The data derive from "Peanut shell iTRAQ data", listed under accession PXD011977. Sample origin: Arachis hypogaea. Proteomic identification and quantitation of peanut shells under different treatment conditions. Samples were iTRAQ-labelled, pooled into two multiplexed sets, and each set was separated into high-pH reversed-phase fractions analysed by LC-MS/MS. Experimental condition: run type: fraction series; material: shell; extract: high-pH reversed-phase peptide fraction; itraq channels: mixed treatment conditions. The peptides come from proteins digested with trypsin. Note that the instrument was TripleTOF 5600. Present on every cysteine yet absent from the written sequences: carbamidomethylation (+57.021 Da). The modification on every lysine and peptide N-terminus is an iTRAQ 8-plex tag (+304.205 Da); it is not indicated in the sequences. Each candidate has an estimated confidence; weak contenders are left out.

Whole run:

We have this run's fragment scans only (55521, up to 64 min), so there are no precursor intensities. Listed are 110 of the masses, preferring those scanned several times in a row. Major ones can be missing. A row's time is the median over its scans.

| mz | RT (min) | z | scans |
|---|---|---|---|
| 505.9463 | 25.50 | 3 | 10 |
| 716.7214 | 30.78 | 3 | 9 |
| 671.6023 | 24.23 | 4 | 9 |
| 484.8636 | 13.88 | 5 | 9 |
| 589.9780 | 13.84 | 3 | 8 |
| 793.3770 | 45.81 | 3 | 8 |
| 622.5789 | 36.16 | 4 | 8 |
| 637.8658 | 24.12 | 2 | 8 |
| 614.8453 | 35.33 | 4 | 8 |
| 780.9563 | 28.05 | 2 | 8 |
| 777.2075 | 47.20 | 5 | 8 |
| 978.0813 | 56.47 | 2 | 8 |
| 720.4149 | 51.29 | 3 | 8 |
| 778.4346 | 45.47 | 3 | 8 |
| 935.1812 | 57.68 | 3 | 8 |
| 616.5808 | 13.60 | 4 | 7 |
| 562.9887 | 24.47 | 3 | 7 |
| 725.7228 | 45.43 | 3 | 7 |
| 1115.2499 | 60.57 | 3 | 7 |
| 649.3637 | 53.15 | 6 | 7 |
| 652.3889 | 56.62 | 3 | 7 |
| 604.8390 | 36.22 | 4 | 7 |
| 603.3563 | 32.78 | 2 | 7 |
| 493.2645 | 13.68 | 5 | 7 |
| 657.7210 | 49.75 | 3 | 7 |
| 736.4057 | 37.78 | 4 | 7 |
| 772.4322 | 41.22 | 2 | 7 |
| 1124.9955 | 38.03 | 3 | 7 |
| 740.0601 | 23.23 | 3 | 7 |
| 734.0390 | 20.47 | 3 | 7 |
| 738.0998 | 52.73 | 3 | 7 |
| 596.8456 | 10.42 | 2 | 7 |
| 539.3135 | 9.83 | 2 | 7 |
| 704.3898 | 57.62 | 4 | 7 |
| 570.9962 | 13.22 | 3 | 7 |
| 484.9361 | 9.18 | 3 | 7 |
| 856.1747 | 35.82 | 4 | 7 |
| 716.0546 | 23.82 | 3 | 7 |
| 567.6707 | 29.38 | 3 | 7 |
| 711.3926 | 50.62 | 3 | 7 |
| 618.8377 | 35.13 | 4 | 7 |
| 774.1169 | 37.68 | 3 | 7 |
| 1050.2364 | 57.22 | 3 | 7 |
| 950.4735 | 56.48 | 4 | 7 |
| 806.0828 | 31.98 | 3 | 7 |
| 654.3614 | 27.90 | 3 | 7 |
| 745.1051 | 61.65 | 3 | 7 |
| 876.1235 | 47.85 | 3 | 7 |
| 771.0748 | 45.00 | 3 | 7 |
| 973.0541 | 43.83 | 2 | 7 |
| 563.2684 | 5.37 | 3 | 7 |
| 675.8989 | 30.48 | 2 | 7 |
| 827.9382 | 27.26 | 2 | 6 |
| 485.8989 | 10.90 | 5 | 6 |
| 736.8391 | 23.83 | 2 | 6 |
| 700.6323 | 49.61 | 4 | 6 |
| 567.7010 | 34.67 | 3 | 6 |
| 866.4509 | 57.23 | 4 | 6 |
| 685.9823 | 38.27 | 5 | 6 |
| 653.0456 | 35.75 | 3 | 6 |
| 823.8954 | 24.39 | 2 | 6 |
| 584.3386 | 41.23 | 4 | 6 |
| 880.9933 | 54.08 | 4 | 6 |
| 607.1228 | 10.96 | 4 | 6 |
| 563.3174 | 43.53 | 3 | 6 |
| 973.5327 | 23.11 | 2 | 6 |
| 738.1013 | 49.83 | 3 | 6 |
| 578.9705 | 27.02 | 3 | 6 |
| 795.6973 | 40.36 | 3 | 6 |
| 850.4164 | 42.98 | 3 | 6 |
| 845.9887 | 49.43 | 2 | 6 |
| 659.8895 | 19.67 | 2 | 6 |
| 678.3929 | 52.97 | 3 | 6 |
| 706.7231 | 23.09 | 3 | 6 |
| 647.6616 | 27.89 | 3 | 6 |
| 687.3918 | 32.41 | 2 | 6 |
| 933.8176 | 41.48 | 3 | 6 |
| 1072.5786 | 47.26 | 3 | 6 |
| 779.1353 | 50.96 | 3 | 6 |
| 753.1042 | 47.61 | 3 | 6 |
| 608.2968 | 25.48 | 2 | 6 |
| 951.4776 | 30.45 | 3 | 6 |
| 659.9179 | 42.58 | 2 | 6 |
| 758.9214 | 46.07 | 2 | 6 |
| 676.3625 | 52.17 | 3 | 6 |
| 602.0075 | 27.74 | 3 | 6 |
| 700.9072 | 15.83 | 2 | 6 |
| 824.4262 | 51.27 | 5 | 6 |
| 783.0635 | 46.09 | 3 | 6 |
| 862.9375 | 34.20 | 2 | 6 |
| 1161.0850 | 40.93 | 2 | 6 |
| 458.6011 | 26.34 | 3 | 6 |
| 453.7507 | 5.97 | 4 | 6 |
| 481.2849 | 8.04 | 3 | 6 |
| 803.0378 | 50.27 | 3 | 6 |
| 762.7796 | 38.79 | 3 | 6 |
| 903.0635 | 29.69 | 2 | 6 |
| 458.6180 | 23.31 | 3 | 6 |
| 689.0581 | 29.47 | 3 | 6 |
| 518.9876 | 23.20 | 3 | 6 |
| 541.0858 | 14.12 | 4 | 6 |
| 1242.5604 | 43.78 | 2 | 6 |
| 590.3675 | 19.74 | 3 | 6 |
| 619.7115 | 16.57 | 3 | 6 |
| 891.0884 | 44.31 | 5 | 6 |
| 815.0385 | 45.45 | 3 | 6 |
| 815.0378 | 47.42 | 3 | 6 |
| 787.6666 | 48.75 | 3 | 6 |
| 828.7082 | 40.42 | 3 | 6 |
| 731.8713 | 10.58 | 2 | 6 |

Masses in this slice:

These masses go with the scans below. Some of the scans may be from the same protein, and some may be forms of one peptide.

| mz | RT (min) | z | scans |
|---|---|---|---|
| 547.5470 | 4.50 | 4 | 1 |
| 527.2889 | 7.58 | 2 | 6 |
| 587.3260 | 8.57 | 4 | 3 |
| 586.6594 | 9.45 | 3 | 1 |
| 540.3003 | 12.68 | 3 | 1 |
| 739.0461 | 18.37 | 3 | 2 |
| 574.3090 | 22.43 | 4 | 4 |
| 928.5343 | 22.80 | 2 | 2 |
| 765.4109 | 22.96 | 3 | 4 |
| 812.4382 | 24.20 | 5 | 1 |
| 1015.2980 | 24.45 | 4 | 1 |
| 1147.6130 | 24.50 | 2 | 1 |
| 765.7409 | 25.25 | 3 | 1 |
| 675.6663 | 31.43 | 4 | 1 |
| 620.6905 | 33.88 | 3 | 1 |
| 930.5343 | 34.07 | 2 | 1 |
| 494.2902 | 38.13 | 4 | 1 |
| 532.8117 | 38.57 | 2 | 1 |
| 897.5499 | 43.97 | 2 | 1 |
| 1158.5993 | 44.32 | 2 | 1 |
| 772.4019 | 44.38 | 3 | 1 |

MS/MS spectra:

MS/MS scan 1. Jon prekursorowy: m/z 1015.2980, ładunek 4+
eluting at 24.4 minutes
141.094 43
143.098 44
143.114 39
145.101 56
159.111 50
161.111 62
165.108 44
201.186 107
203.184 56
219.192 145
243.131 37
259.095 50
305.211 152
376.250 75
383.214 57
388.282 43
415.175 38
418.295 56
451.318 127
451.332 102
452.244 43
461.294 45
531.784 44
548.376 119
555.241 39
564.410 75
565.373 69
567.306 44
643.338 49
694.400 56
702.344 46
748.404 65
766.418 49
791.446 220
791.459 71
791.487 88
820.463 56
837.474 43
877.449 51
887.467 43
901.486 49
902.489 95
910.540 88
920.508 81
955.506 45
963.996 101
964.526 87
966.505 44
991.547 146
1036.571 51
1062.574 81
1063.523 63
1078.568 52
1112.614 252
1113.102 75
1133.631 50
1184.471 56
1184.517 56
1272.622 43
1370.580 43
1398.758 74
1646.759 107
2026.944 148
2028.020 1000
Interpreted peaks: 305.21 = whole tag, 418.30 = b1, 451.32 = y1, 452.24 = y5-NH3 2+, 694.40 = y3, 748.40 = b4, 791.46 = y4, 902.49 = b6-H2O, 920.51 = b6, 991.55 = b7, 1062.57 = b8, 1078.57 = y7, 1112.61 = b16 2+, 1133.63 = b9, 1398.76 = b22 2+
Peptide call: LSENATAAASTEVEIKPSETSAIASAEPENK 90%
From: HMA domain-containing protein (Ahy_A02g008414, A0A445EEB0)

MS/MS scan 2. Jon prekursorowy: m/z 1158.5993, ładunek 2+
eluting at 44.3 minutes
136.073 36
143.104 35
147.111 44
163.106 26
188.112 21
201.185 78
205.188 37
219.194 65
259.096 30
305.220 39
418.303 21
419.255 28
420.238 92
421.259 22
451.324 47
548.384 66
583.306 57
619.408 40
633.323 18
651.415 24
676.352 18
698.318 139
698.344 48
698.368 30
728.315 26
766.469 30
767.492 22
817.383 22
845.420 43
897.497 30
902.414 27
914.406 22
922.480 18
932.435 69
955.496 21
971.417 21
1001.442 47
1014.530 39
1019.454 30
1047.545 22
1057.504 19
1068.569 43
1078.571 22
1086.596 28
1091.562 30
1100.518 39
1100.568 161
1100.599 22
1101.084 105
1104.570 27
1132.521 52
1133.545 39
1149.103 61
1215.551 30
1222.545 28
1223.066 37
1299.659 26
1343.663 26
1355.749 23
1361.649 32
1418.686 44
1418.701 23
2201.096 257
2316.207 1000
Interpreted peaks: 136.07 = immonium Y, 420.24 = b1, 583.31 = b2, 619.41 = y3, 651.42 = internal-FAK, 698.32 = b3, 766.47 = y4, 914.41 = b5-H2O, 932.44 = b5, 1001.44 = b6-H2O, 1019.45 = b6, 1091.56 = b14-H2O 2+, 1100.57 = b14 2+, 1149.10 = precursor-H2O 2+, 1343.66 = b9-H2O, 1361.65 = b9, 1418.69 = b10
Peptide call: DYDFSSLTQGMFAKP at M+1 99%
From: Arf-GAP domain-containing protein (Ahy_B08g092826, A0A444Y4L8)

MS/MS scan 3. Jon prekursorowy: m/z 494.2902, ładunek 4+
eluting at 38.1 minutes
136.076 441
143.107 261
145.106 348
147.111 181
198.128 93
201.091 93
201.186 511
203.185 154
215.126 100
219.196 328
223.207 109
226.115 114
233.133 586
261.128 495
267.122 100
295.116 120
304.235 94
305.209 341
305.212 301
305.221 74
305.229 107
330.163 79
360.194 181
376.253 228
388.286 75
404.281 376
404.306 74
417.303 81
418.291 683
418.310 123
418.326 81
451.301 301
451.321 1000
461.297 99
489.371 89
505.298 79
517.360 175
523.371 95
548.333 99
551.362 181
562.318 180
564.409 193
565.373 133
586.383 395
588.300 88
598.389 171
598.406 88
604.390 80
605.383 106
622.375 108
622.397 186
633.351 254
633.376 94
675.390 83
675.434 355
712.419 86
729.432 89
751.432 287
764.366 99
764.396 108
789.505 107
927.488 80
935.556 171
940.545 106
Interpreted peaks: 136.08 = immonium Y, 305.21 = whole tag, 418.29 = b1, 451.32 = y1, 489.37 = a2, 517.36 = b2, 548.33 = y2-NH3, 586.38 = b3-H2O, 588.30 = internal-PYVLD, 604.39 = b3, 675.43 = b4, 712.42 = y3, 935.56 = b6, 940.55 = y5
Peptide call: LVSAPYVLDFNK 90%
From: Transmembrane 9 superfamily member (Ahy_B03g061963, A0A444ZSJ2)

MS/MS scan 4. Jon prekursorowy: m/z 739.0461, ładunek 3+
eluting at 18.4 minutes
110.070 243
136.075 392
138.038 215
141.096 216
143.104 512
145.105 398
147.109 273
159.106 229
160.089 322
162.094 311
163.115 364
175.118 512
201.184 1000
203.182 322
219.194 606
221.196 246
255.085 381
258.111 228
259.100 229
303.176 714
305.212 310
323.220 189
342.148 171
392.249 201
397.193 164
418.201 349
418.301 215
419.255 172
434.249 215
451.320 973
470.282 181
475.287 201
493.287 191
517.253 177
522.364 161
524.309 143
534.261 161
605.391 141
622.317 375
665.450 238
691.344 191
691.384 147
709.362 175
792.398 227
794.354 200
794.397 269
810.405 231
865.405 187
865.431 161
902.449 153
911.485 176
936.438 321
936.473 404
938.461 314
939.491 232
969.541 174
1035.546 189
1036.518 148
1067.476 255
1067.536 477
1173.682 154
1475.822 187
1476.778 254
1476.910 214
Interpreted peaks: 136.08 = immonium Y, 175.12 = y1, 303.18 = y2, 305.21 = whole tag, 392.25 = b1, 418.20 = y3, 475.29 = b2-H2O, 493.29 = b2, 691.34 = b4-H2O, 709.36 = b4, 792.40 = b5-H2O, 810.41 = b5, 865.41 = y7, 936.44 = y8, 938.46 = b6
Peptide call: STESTQELVAANYVDQR 99%
From: GPI transamidase component PIG-T (Ahy_A09g045688, A0A445BMY2)

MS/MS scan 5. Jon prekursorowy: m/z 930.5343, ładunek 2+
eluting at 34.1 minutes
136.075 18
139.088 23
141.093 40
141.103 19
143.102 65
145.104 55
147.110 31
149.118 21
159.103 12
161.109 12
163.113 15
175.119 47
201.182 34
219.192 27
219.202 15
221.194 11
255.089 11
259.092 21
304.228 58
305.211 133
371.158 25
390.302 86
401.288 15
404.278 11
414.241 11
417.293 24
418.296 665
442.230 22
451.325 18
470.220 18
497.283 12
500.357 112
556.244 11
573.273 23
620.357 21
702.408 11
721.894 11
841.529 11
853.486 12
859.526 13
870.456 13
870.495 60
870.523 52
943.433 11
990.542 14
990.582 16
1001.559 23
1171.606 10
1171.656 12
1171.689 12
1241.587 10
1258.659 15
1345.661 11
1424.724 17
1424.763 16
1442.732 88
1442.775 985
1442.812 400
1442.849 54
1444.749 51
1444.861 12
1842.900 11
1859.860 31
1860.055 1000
Interpreted peaks: 175.12 = y1, 305.21 = whole tag, 371.16 = internal-PASD, 390.30 = a1, 401.29 = y3, 418.30 = b1, 442.23 = internal-PSSGL, 500.36 = y4, 573.27 = internal-PSSGLM, 702.41 = y6, 721.89 = y14 2+, 853.49 = y8-NH3, 859.53 = b6, 870.50 = y8, 990.54 = b7, 1001.56 = y9, 1171.66 = y11, 1258.66 = y12, 1424.76 = y14-H2O, 1442.78 = y14, 1860.06 = precursor
Peptide call: IPSSGLMPASDVLIR 99%
From: Uncharacterized protein (Ahy_B06g081017, A0A444YJY3)

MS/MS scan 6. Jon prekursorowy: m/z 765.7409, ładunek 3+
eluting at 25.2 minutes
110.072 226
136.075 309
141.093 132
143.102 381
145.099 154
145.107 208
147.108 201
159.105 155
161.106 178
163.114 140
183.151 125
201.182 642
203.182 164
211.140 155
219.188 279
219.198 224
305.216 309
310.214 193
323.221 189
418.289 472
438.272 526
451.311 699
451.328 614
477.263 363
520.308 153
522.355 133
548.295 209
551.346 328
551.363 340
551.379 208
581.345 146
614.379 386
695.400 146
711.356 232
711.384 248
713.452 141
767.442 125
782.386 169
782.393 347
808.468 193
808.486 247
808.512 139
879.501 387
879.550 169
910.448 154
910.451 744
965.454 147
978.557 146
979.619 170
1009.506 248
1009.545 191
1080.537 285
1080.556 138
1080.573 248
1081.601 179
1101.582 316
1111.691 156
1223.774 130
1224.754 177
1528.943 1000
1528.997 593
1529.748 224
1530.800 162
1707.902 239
Interpreted peaks: 136.08 = immonium Y, 451.31 = y1, 477.26 = b2, 520.31 = a3, 548.30 = b3, 614.38 = y2, 711.36 = b4, 713.45 = y3, 782.39 = b5, 910.45 = b6, 1080.56 = b8, 1101.58 = y7
Peptide call: GN[Deamidated]AYAQVAIGTDDVYK at M+1 90%
From: Lactoylglutathione lyase (Ahy_A04g021207, A0A445DJL0)

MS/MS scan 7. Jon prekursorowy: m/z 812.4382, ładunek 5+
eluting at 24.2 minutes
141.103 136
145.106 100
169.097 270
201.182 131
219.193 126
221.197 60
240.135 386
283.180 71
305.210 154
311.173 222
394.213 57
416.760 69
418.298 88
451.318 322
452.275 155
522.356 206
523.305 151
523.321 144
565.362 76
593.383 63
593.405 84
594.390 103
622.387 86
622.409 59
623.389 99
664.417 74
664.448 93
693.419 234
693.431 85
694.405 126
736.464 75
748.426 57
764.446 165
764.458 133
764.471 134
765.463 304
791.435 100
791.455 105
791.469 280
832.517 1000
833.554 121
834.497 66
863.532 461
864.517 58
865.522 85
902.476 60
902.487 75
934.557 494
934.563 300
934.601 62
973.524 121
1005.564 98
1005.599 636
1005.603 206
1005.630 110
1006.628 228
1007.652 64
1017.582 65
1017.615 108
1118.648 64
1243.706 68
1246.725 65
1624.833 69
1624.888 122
The same neutral mass as scan 1, in a different charge state and at about the same time. The peaks in common include scan 1's b1, y1, y3 and y4.
Interpreted peaks: 283.18 = y2 2+, 305.21 = whole tag, 418.30 = b1, 451.32 = y1, 565.36 = y2, 694.41 = y3, 748.43 = b4, 791.46 = y4, 902.49 = b6-H2O, 973.52 = b7-H2O
Peptide call: LSENATAAASTEVEIKPSETSAIASAEPENK 60%
From: HMA domain-containing protein (Ahy_A02g008414, A0A445EEB0), if the peptide is right
Likely interfering peptide: FAVAAVAAPAAATGGAPAAAAK [z=3] - 522.36 = y2, 523.32 = b2, 622.39 = b3, 764.46 = b5, 832.52 = y6, 863.53 = b6, 934.56 = b7, 1005.60 = b8, 1118.65 = y10

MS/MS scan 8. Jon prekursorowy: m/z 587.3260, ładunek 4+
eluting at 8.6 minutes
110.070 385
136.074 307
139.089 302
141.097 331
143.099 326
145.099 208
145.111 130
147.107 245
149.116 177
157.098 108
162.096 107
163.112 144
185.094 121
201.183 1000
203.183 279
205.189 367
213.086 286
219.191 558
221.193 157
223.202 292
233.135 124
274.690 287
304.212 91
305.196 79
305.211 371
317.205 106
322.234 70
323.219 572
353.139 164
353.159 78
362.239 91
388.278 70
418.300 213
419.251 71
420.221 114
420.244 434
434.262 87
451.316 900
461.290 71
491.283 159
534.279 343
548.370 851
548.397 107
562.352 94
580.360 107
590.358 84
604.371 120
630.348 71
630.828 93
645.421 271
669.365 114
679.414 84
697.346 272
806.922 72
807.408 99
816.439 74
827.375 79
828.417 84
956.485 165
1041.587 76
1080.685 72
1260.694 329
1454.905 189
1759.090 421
Interpreted peaks: 136.07 = immonium Y, 274.69 = y2 2+, 305.21 = whole tag, 323.22 = y3 2+, 420.24 = b1, 451.32 = y1, 534.28 = b2, 548.37 = y2, 645.42 = y3, 697.35 = b3, 806.92 = b9-H2O 2+, 807.41 = b9-NH3 2+, 1260.69 = b5
Peptide call: N[Deamidated]NYMKPDASAPPK 80%; or NN[Deamidated]YMKPDASAPPK 15%
These differ only in where the modification sits.
From: H15 domain-containing protein (Ahy_B07g087619, A0A444YCK3)

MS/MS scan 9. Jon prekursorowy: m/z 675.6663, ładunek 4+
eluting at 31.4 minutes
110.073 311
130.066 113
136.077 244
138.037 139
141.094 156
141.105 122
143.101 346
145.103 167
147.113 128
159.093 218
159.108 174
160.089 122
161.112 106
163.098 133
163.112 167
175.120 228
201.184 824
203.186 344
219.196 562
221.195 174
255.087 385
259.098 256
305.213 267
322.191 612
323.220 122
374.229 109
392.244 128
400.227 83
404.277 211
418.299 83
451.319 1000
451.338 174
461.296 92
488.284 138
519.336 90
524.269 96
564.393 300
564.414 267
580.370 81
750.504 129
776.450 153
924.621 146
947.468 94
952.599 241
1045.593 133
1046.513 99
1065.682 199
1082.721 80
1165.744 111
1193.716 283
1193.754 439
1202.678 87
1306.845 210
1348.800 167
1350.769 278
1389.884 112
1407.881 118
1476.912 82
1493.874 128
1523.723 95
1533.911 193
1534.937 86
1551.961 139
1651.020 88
Interpreted peaks: 305.21 = whole tag, 451.32 = y1, 564.39 = y2, 750.50 = y4, 952.60 = b4, 1065.68 = b5, 1193.75 = b6, 1306.85 = b7, 1389.88 = b8-H2O, 1407.88 = b8, 1476.91 = b9-H2O, 1533.91 = b10-H2O, 1551.96 = b10, 1651.02 = b11
Peptide call: KSGALQLTSGVEGLSVLK 95%
From: Uricase (Ahy_A02g006963, A0A445EB85)

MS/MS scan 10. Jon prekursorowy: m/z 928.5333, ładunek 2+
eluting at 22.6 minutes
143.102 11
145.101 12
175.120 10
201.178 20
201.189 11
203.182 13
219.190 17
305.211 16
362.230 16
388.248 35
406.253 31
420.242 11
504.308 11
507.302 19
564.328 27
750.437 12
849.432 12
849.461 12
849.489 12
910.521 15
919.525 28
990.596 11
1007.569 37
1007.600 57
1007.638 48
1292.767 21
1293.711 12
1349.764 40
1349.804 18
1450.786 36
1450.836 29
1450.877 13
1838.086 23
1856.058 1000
Interpreted peaks: 175.12 = y1, 305.21 = whole tag, 406.25 = b1, 504.31 = y10 2+, 507.30 = b2, 564.33 = b3, 849.46 = b6, 919.53 = precursor-H2O 2+, 1007.60 = y10, 1349.76 = y14, 1450.79 = y15, 1856.06 = precursor
Peptide call: TTGPSTPPQGLLGLGR 90%
From: Peptidase A1 domain-containing protein (Ahy_B10g106266, A0A444XAD6)

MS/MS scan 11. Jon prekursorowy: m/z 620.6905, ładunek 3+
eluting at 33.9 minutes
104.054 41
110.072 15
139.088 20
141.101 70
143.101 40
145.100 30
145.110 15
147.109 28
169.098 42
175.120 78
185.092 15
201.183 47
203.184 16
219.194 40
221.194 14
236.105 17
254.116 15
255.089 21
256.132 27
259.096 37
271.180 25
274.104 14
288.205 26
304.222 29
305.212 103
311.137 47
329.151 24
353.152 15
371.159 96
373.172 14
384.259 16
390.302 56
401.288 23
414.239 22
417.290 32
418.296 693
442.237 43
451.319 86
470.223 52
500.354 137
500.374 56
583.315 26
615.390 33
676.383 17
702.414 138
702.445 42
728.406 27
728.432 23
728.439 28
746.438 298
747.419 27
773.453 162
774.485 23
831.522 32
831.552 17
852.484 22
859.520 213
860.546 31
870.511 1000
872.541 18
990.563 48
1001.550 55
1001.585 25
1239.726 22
Same neutral mass as scan 5, at another charge and at about the same time. The peaks in common include that scan's b6, b7, y1, y3, y4, y6, y8 and y9.
Interpreted peaks: 104.05 = immonium M, 141.10 = internal-PA-CO, 169.10 = internal-PA, 175.12 = y1, 185.09 = internal-PS, 256.13 = internal-PAS, 271.18 = y2-NH3, 274.10 = internal-ASD, 288.21 = y2, 305.21 = whole tag, 371.16 = internal-PASD, 373.17 = internal-ASDV, 384.26 = y3-NH3, 390.30 = a1, 401.29 = y3, 418.30 = b1, 470.22 = internal-PASDV, 500.35 = y4, 615.39 = y5, 702.41 = y6, 728.43 = b5-H2O, 746.44 = b5, 773.45 = y7, 831.52 = a6, 852.48 = y8-H2O, 859.52 = b6, 870.51 = y8, 990.56 = b7, 1001.55 = y9
Peptide call: IPSSGLMPASDVLIR 99%
From: Uncharacterized protein (Ahy_B06g081017, A0A444YJY3)

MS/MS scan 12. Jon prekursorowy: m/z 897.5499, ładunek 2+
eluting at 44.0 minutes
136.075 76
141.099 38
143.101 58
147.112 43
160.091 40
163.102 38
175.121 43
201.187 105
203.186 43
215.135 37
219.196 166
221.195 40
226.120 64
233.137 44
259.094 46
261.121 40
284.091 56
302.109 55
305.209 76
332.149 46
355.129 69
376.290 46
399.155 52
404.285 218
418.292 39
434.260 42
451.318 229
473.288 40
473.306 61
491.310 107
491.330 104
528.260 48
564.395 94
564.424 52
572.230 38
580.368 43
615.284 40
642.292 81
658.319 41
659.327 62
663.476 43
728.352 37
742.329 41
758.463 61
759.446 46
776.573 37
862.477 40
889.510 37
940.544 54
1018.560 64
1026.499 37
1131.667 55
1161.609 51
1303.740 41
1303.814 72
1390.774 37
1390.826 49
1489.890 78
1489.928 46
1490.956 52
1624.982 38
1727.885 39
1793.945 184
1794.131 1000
Interpreted peaks: 376.29 = a1, 404.29 = b1, 451.32 = y1, 473.31 = b2-H2O, 491.31 = b2, 564.40 = y2, 663.48 = y3, 758.46 = b5, 889.51 = b6, 1018.56 = b7, 1303.81 = y9, 1390.83 = y10
Peptide call: VSPGLMELVLK 99%
From: GPI transamidase component PIG-T (Ahy_A09g045688, A0A445BMY2)

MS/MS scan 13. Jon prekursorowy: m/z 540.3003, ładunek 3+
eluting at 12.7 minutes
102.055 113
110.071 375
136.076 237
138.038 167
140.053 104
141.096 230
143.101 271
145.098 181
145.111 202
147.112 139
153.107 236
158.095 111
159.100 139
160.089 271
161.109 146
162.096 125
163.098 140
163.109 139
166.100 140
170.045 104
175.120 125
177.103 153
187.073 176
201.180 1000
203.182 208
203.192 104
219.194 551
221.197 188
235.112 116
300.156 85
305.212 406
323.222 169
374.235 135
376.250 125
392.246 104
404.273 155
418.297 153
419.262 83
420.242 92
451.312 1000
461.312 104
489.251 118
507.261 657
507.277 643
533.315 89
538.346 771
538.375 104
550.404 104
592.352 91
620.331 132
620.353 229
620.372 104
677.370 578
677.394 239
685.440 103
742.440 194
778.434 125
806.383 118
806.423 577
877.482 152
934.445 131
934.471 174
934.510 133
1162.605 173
Interpreted peaks: 102.06 = immonium E, 300.16 = internal-LGE, 305.21 = whole tag, 392.25 = b1, 451.31 = y1, 489.25 = b2-H2O, 507.28 = b2, 538.35 = y2, 592.35 = a3, 620.35 = b3, 677.37 = b4, 742.44 = y4, 806.42 = b5, 934.47 = b7
Peptide call: SDLGEAGFSK 99%
From: Lysine--tRNA ligase (Ahy_A01g001534, A0A445ENV4)

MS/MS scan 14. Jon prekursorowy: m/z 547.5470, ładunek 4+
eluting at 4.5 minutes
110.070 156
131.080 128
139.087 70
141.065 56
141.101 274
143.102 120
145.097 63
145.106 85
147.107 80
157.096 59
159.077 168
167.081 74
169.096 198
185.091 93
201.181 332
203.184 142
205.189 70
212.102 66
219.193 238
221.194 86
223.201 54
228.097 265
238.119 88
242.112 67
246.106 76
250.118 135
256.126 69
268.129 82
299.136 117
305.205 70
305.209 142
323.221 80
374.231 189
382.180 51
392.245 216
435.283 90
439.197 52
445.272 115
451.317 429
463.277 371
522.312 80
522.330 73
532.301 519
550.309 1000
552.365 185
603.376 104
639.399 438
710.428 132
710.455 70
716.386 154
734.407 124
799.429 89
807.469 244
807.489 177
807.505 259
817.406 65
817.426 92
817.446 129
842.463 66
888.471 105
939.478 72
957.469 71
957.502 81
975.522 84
Interpreted peaks: 131.08 = internal-AS-CO, 141.07 = internal-AS-H2O, 141.10 = internal-AP-CO, 157.10 = internal-SP-CO, 159.08 = internal-AS, 167.08 = internal-SP-H2O, 169.10 = internal-AP, 185.09 = internal-SP, 238.12 = internal-ASP-H2O, 256.13 = internal-ASP, 392.25 = b1, 435.28 = a2, 445.27 = b2-H2O, 451.32 = y1, 463.28 = b2, 522.31 = a3, 532.30 = b3-H2O, 550.31 = b3, 552.37 = y2, 639.40 = y3, 710.43 = y4, 716.39 = b5-H2O, 734.41 = b5, 807.49 = y5, 817.43 = b6-H2O, 888.47 = b7-H2O
Peptide call: SASPSTASASASAPASTK 99%
From: Phospho-2-dehydro-3-deoxyheptonate aldolase (Ahy_B10g101234, A0A444WYX2)

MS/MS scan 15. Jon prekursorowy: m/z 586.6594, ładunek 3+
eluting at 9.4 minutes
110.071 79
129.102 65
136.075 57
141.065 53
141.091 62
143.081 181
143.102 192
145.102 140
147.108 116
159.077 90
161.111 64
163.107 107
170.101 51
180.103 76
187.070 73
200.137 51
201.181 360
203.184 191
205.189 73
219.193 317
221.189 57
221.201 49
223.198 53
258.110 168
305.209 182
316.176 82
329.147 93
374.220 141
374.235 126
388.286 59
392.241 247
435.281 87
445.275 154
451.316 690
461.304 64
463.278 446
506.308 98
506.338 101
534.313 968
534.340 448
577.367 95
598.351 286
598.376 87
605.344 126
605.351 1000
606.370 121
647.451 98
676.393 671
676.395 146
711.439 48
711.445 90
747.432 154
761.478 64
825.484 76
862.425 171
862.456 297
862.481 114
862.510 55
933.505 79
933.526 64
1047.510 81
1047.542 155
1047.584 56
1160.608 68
Interpreted peaks: 143.08 = internal-AA, 159.08 = internal-AD-CO, 187.07 = internal-AD, 258.11 = internal-AAD, 305.21 = whole tag, 329.15 = internal-AAAD, 392.24 = b1, 435.28 = a2, 445.28 = b2-H2O, 451.32 = y1, 463.28 = b2, 534.31 = b3, 598.35 = y2, 605.35 = b4, 676.39 = b5, 711.44 = y3, 747.43 = b6, 761.48 = y4-CH4SO, 825.48 = y4, 862.46 = b7, 933.51 = b8, 1047.54 = b9, 1160.61 = b10
Peptide call: SAAAAADANLM[Oxidation]K 99%
From: Lysine--tRNA ligase (Ahy_A01g001534, A0A445ENV4)

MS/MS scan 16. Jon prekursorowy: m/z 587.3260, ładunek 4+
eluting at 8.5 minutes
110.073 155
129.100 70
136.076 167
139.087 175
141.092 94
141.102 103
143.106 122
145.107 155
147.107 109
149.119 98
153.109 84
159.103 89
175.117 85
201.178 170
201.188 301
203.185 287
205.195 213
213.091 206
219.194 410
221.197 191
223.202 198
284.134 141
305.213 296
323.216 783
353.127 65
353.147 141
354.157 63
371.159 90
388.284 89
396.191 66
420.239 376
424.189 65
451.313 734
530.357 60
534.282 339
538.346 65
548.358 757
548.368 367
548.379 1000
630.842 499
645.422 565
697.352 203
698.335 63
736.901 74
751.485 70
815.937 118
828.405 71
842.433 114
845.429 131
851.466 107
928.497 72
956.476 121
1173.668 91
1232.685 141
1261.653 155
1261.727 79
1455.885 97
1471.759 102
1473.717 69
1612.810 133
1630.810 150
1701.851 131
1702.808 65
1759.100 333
Interpreted peaks: 136.08 = immonium Y, 305.21 = whole tag, 323.22 = y3 2+, 371.16 = internal-PDAS, 420.24 = b1, 451.31 = y1, 530.36 = y2-H2O, 534.28 = b2, 548.37 = y2, 630.84 = b5 2+, 645.42 = y3, 697.35 = b3, 736.90 = b7 2+, 815.94 = b9 2+, 842.43 = b10-H2O 2+, 1612.81 = b9-H2O, 1630.81 = b9, 1701.85 = b10
Peptide call: N[Deamidated]NYMKPDASAPPK 98%
From: H15 domain-containing protein (Ahy_B07g087619, A0A444YCK3)

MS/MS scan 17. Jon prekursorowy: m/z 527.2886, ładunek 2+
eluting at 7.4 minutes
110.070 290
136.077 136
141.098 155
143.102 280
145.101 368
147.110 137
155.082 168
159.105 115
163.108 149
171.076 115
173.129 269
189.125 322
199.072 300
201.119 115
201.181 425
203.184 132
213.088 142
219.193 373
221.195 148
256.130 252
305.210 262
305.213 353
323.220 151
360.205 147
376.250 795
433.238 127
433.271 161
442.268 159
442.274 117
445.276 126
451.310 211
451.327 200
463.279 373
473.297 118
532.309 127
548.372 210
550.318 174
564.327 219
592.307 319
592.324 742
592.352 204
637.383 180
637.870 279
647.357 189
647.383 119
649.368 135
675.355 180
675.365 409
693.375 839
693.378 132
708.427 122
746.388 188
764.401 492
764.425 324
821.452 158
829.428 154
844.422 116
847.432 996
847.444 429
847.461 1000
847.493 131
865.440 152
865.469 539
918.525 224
Interpreted peaks: 189.13 = y2, 305.21 = whole tag, 376.25 = b1, 445.28 = b2-H2O, 463.28 = b2, 564.33 = a3, 592.32 = b3, 675.37 = b4-H2O, 693.38 = b4, 746.39 = b5-H2O, 764.40 = b5, 847.44 = b6-H2O, 865.47 = b6
Peptide call: ASETATVA 99%
From: HMA domain-containing protein (Ahy_A02g008414, A0A445EEB0)

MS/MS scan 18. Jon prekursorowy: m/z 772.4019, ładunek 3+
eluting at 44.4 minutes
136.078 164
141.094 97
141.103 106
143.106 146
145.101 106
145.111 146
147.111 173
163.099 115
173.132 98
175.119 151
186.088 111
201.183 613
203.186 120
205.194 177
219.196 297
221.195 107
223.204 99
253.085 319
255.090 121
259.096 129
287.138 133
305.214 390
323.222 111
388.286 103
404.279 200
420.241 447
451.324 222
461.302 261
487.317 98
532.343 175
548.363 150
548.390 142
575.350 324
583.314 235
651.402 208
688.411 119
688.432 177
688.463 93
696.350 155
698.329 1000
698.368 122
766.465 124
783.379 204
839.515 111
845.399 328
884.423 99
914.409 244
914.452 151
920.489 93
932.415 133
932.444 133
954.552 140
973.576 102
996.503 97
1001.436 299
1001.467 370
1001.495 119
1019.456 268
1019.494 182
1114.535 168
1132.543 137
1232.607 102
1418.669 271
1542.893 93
Interpreted peaks: 136.08 = immonium Y, 305.21 = whole tag, 420.24 = b1, 548.36 = y2, 583.31 = b2, 698.33 = b3, 766.47 = y4, 845.40 = b4, 914.41 = b5-H2O, 932.44 = b5, 954.55 = y6, 1001.47 = b6-H2O, 1019.46 = b6, 1114.54 = b7-H2O, 1132.54 = b7, 1418.67 = b10
Peptide call: DYDFSSLTQGMFAKP 99%
From: Arf-GAP domain-containing protein (Ahy_B08g092826, A0A444Y4L8)

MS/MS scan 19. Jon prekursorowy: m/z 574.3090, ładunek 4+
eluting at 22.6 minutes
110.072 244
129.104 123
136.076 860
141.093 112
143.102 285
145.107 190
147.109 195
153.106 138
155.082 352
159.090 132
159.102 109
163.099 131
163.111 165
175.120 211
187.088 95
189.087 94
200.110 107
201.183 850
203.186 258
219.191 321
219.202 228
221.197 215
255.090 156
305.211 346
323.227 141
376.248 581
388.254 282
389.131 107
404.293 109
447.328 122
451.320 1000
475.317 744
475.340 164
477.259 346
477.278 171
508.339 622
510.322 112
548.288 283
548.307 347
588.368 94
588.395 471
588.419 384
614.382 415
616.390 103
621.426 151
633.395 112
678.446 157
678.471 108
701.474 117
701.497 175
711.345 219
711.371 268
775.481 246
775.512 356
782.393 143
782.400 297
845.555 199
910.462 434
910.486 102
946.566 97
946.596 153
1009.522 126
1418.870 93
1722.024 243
Interpreted peaks: 136.08 = immonium Y, 305.21 = whole tag, 389.13 = internal-GTDD, 451.32 = y1, 477.26 = b2, 548.31 = b3, 614.38 = y2, 711.37 = b4, 782.40 = b5, 910.46 = b6, 1009.52 = b7
Peptide call: GN[Deamidated]AYAQVAIGTDDVYK 98%
From: Lactoylglutathione lyase (Ahy_A04g021207, A0A445DJL0)

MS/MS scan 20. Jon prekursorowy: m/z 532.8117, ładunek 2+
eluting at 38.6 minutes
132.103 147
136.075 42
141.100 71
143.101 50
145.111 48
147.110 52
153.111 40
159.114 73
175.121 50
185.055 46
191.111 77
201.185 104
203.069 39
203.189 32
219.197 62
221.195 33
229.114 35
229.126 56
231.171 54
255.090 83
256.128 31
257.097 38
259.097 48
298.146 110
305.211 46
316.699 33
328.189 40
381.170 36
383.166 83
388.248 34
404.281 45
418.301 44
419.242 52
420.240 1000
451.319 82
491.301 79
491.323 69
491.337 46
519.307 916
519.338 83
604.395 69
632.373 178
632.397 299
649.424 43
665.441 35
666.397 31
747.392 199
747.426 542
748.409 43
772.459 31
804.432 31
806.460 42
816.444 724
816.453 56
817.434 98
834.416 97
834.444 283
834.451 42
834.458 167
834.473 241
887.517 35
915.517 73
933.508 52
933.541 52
Interpreted peaks: 132.10 = y1, 185.06 = internal-DS-H2O, 203.07 = internal-DS, 231.17 = y2, 305.21 = whole tag, 328.19 = internal-VLD, 420.24 = b1, 491.32 = a2, 519.31 = b2, 604.40 = a3, 632.40 = b3, 747.43 = b4, 806.46 = a5, 816.44 = b5-H2O, 834.45 = b5, 915.52 = b6-H2O, 933.51 = b6
Peptide call: DVLDSVL 98%
From: Cytochrome P450 (Ahy_A02g006288, A0A445E9I3)

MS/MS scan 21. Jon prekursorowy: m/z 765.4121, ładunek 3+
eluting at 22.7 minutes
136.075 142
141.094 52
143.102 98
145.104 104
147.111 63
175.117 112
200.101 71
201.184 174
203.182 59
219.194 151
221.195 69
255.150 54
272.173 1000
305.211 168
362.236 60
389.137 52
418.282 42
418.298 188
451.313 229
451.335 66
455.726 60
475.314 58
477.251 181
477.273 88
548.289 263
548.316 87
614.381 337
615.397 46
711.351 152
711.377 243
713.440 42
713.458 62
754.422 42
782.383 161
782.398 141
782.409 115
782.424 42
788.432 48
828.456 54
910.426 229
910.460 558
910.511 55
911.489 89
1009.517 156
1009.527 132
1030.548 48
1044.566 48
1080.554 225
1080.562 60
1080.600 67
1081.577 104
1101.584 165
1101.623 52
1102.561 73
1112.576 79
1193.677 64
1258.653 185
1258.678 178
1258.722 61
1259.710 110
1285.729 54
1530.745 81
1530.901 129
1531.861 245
Same neutral mass as scan 19, at another charge and at about the same time. Recurring here: that scan's b5, b6, b7, y1 and y2.
Interpreted peaks: 136.08 = immonium Y, 305.21 = whole tag, 362.24 = b1, 451.31 = y1, 548.29 = b3, 614.38 = y2, 711.35 = b4, 713.46 = y3, 782.40 = b5, 910.46 = b6, 1009.53 = b7, 1044.57 = y6, 1080.56 = b8, 1101.58 = y7
Peptide call: GN[Deamidated]AYAQVAIGTDDVYK 95%
From: Lactoylglutathione lyase (Ahy_A04g021207, A0A445DJL0)

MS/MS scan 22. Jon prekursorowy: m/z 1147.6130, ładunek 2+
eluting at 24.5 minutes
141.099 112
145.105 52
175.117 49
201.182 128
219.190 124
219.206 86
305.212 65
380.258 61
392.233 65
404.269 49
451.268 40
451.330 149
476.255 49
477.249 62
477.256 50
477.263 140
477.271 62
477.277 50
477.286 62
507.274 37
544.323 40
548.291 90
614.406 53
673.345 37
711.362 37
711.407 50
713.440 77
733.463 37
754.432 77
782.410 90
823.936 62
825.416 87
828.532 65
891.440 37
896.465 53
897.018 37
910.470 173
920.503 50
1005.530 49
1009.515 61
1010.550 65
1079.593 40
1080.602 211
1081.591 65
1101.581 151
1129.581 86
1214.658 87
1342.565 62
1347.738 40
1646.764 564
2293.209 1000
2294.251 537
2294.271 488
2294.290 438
Same neutral mass as scan 21, at another charge, but 2 min later. Shared peaks include that scan's b3, b4, b5, b6, b7 and y7.
Interpreted peaks: 305.21 = whole tag, 477.26 = b2, 548.29 = b3, 711.36 = b4, 713.44 = y3, 782.41 = b5, 910.47 = b6, 1009.52 = b7, 1101.58 = y7, 1214.66 = y8
Peptide call: GN[Deamidated]AYAQVAIGTDDVYK 85%
From: Lactoylglutathione lyase (Ahy_A04g021207, A0A445DJL0)

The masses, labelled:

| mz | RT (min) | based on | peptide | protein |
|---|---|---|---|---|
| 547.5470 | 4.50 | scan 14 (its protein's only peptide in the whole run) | SASPSTASASASAPASTK | Phospho-2-dehydro-3-deoxyheptonate aldolase (A0A444WYX2) (rests on one peptide) |
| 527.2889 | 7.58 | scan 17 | ASETATVA | HMA domain-containing protein (A0A445EEB0) |
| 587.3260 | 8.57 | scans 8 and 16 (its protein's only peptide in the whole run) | N[Deamidated]NYMKPDASAPPK | H15 domain-containing protein (A0A444YCK3) (rests on one peptide) |
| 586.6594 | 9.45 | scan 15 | SAAAAADANLM[Oxidation]K | Lysine--tRNA ligase (A0A445ENV4) |
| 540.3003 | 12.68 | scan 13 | SDLGEAGFSK | Lysine--tRNA ligase (A0A445ENV4) |
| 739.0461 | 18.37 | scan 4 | STESTQELVAANYVDQR | GPI transamidase component PIG-T (A0A445BMY2) |
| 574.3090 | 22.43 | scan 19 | GN[Deamidated]AYAQVAIGTDDVYK | Lactoylglutathione lyase (A0A445DJL0) |
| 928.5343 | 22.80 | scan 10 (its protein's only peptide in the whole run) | TTGPSTPPQGLLGLGR | Peptidase A1 domain-containing protein (A0A444XAD6) (rests on one peptide) |
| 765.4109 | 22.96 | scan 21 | GN[Deamidated]AYAQVAIGTDDVYK | Lactoylglutathione lyase (A0A445DJL0) |
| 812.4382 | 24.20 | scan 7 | LSENATAAASTEVEIKPSETSAIASAEPENK (uncertain) | HMA domain-containing protein (A0A445EEB0), if the peptide is right |
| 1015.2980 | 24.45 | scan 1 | LSENATAAASTEVEIKPSETSAIASAEPENK | HMA domain-containing protein (A0A445EEB0) |
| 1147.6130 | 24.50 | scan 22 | GN[Deamidated]AYAQVAIGTDDVYK | Lactoylglutathione lyase (A0A445DJL0) |
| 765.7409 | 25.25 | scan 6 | GN[Deamidated]AYAQVAIGTDDVYK at M+1 | Lactoylglutathione lyase (A0A445DJL0) |
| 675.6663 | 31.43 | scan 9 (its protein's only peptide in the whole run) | KSGALQLTSGVEGLSVLK | Uricase (A0A445EB85) (rests on one peptide) |
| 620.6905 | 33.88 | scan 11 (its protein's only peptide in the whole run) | IPSSGLMPASDVLIR | Uncharacterized protein (A0A444YJY3) (rests on one peptide) |
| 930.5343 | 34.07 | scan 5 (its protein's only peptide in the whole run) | IPSSGLMPASDVLIR | Uncharacterized protein (A0A444YJY3) (rests on one peptide) |
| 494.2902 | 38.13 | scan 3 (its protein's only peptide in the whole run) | LVSAPYVLDFNK | Transmembrane 9 superfamily member (A0A444ZSJ2) (rests on one peptide) |
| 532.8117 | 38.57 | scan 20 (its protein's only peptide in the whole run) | DVLDSVL | Cytochrome P450 (A0A445E9I3) (rests on one peptide) |
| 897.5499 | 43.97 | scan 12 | VSPGLMELVLK | GPI transamidase component PIG-T (A0A445BMY2) |
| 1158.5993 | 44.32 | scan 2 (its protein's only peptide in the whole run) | DYDFSSLTQGMFAKP at M+1 | Arf-GAP domain-containing protein (A0A444Y4L8) (rests on one peptide) |
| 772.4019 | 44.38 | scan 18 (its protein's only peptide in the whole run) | DYDFSSLTQGMFAKP | Arf-GAP domain-containing protein (A0A444Y4L8) (rests on one peptide) |

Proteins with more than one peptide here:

- Scans 1 and 17: 2 peptides of HMA domain-containing protein (Ahy_A02g008414, A0A445EEB0). These scans cover residues 83-121 of its 121 residues. Scan 7 may belong here too.
- Scans 4 and 12: 2 peptides of GPI transamidase component PIG-T (Ahy_A09g045688, A0A445BMY2). These scans cover residues 405-421 and 470-480 of its 665 residues.
- Scans 13 and 15: 2 peptides of Lysine--tRNA ligase (Ahy_A01g001534, A0A445ENV4). These scans cover residues 193-202 and 249-260 of its 632 residues.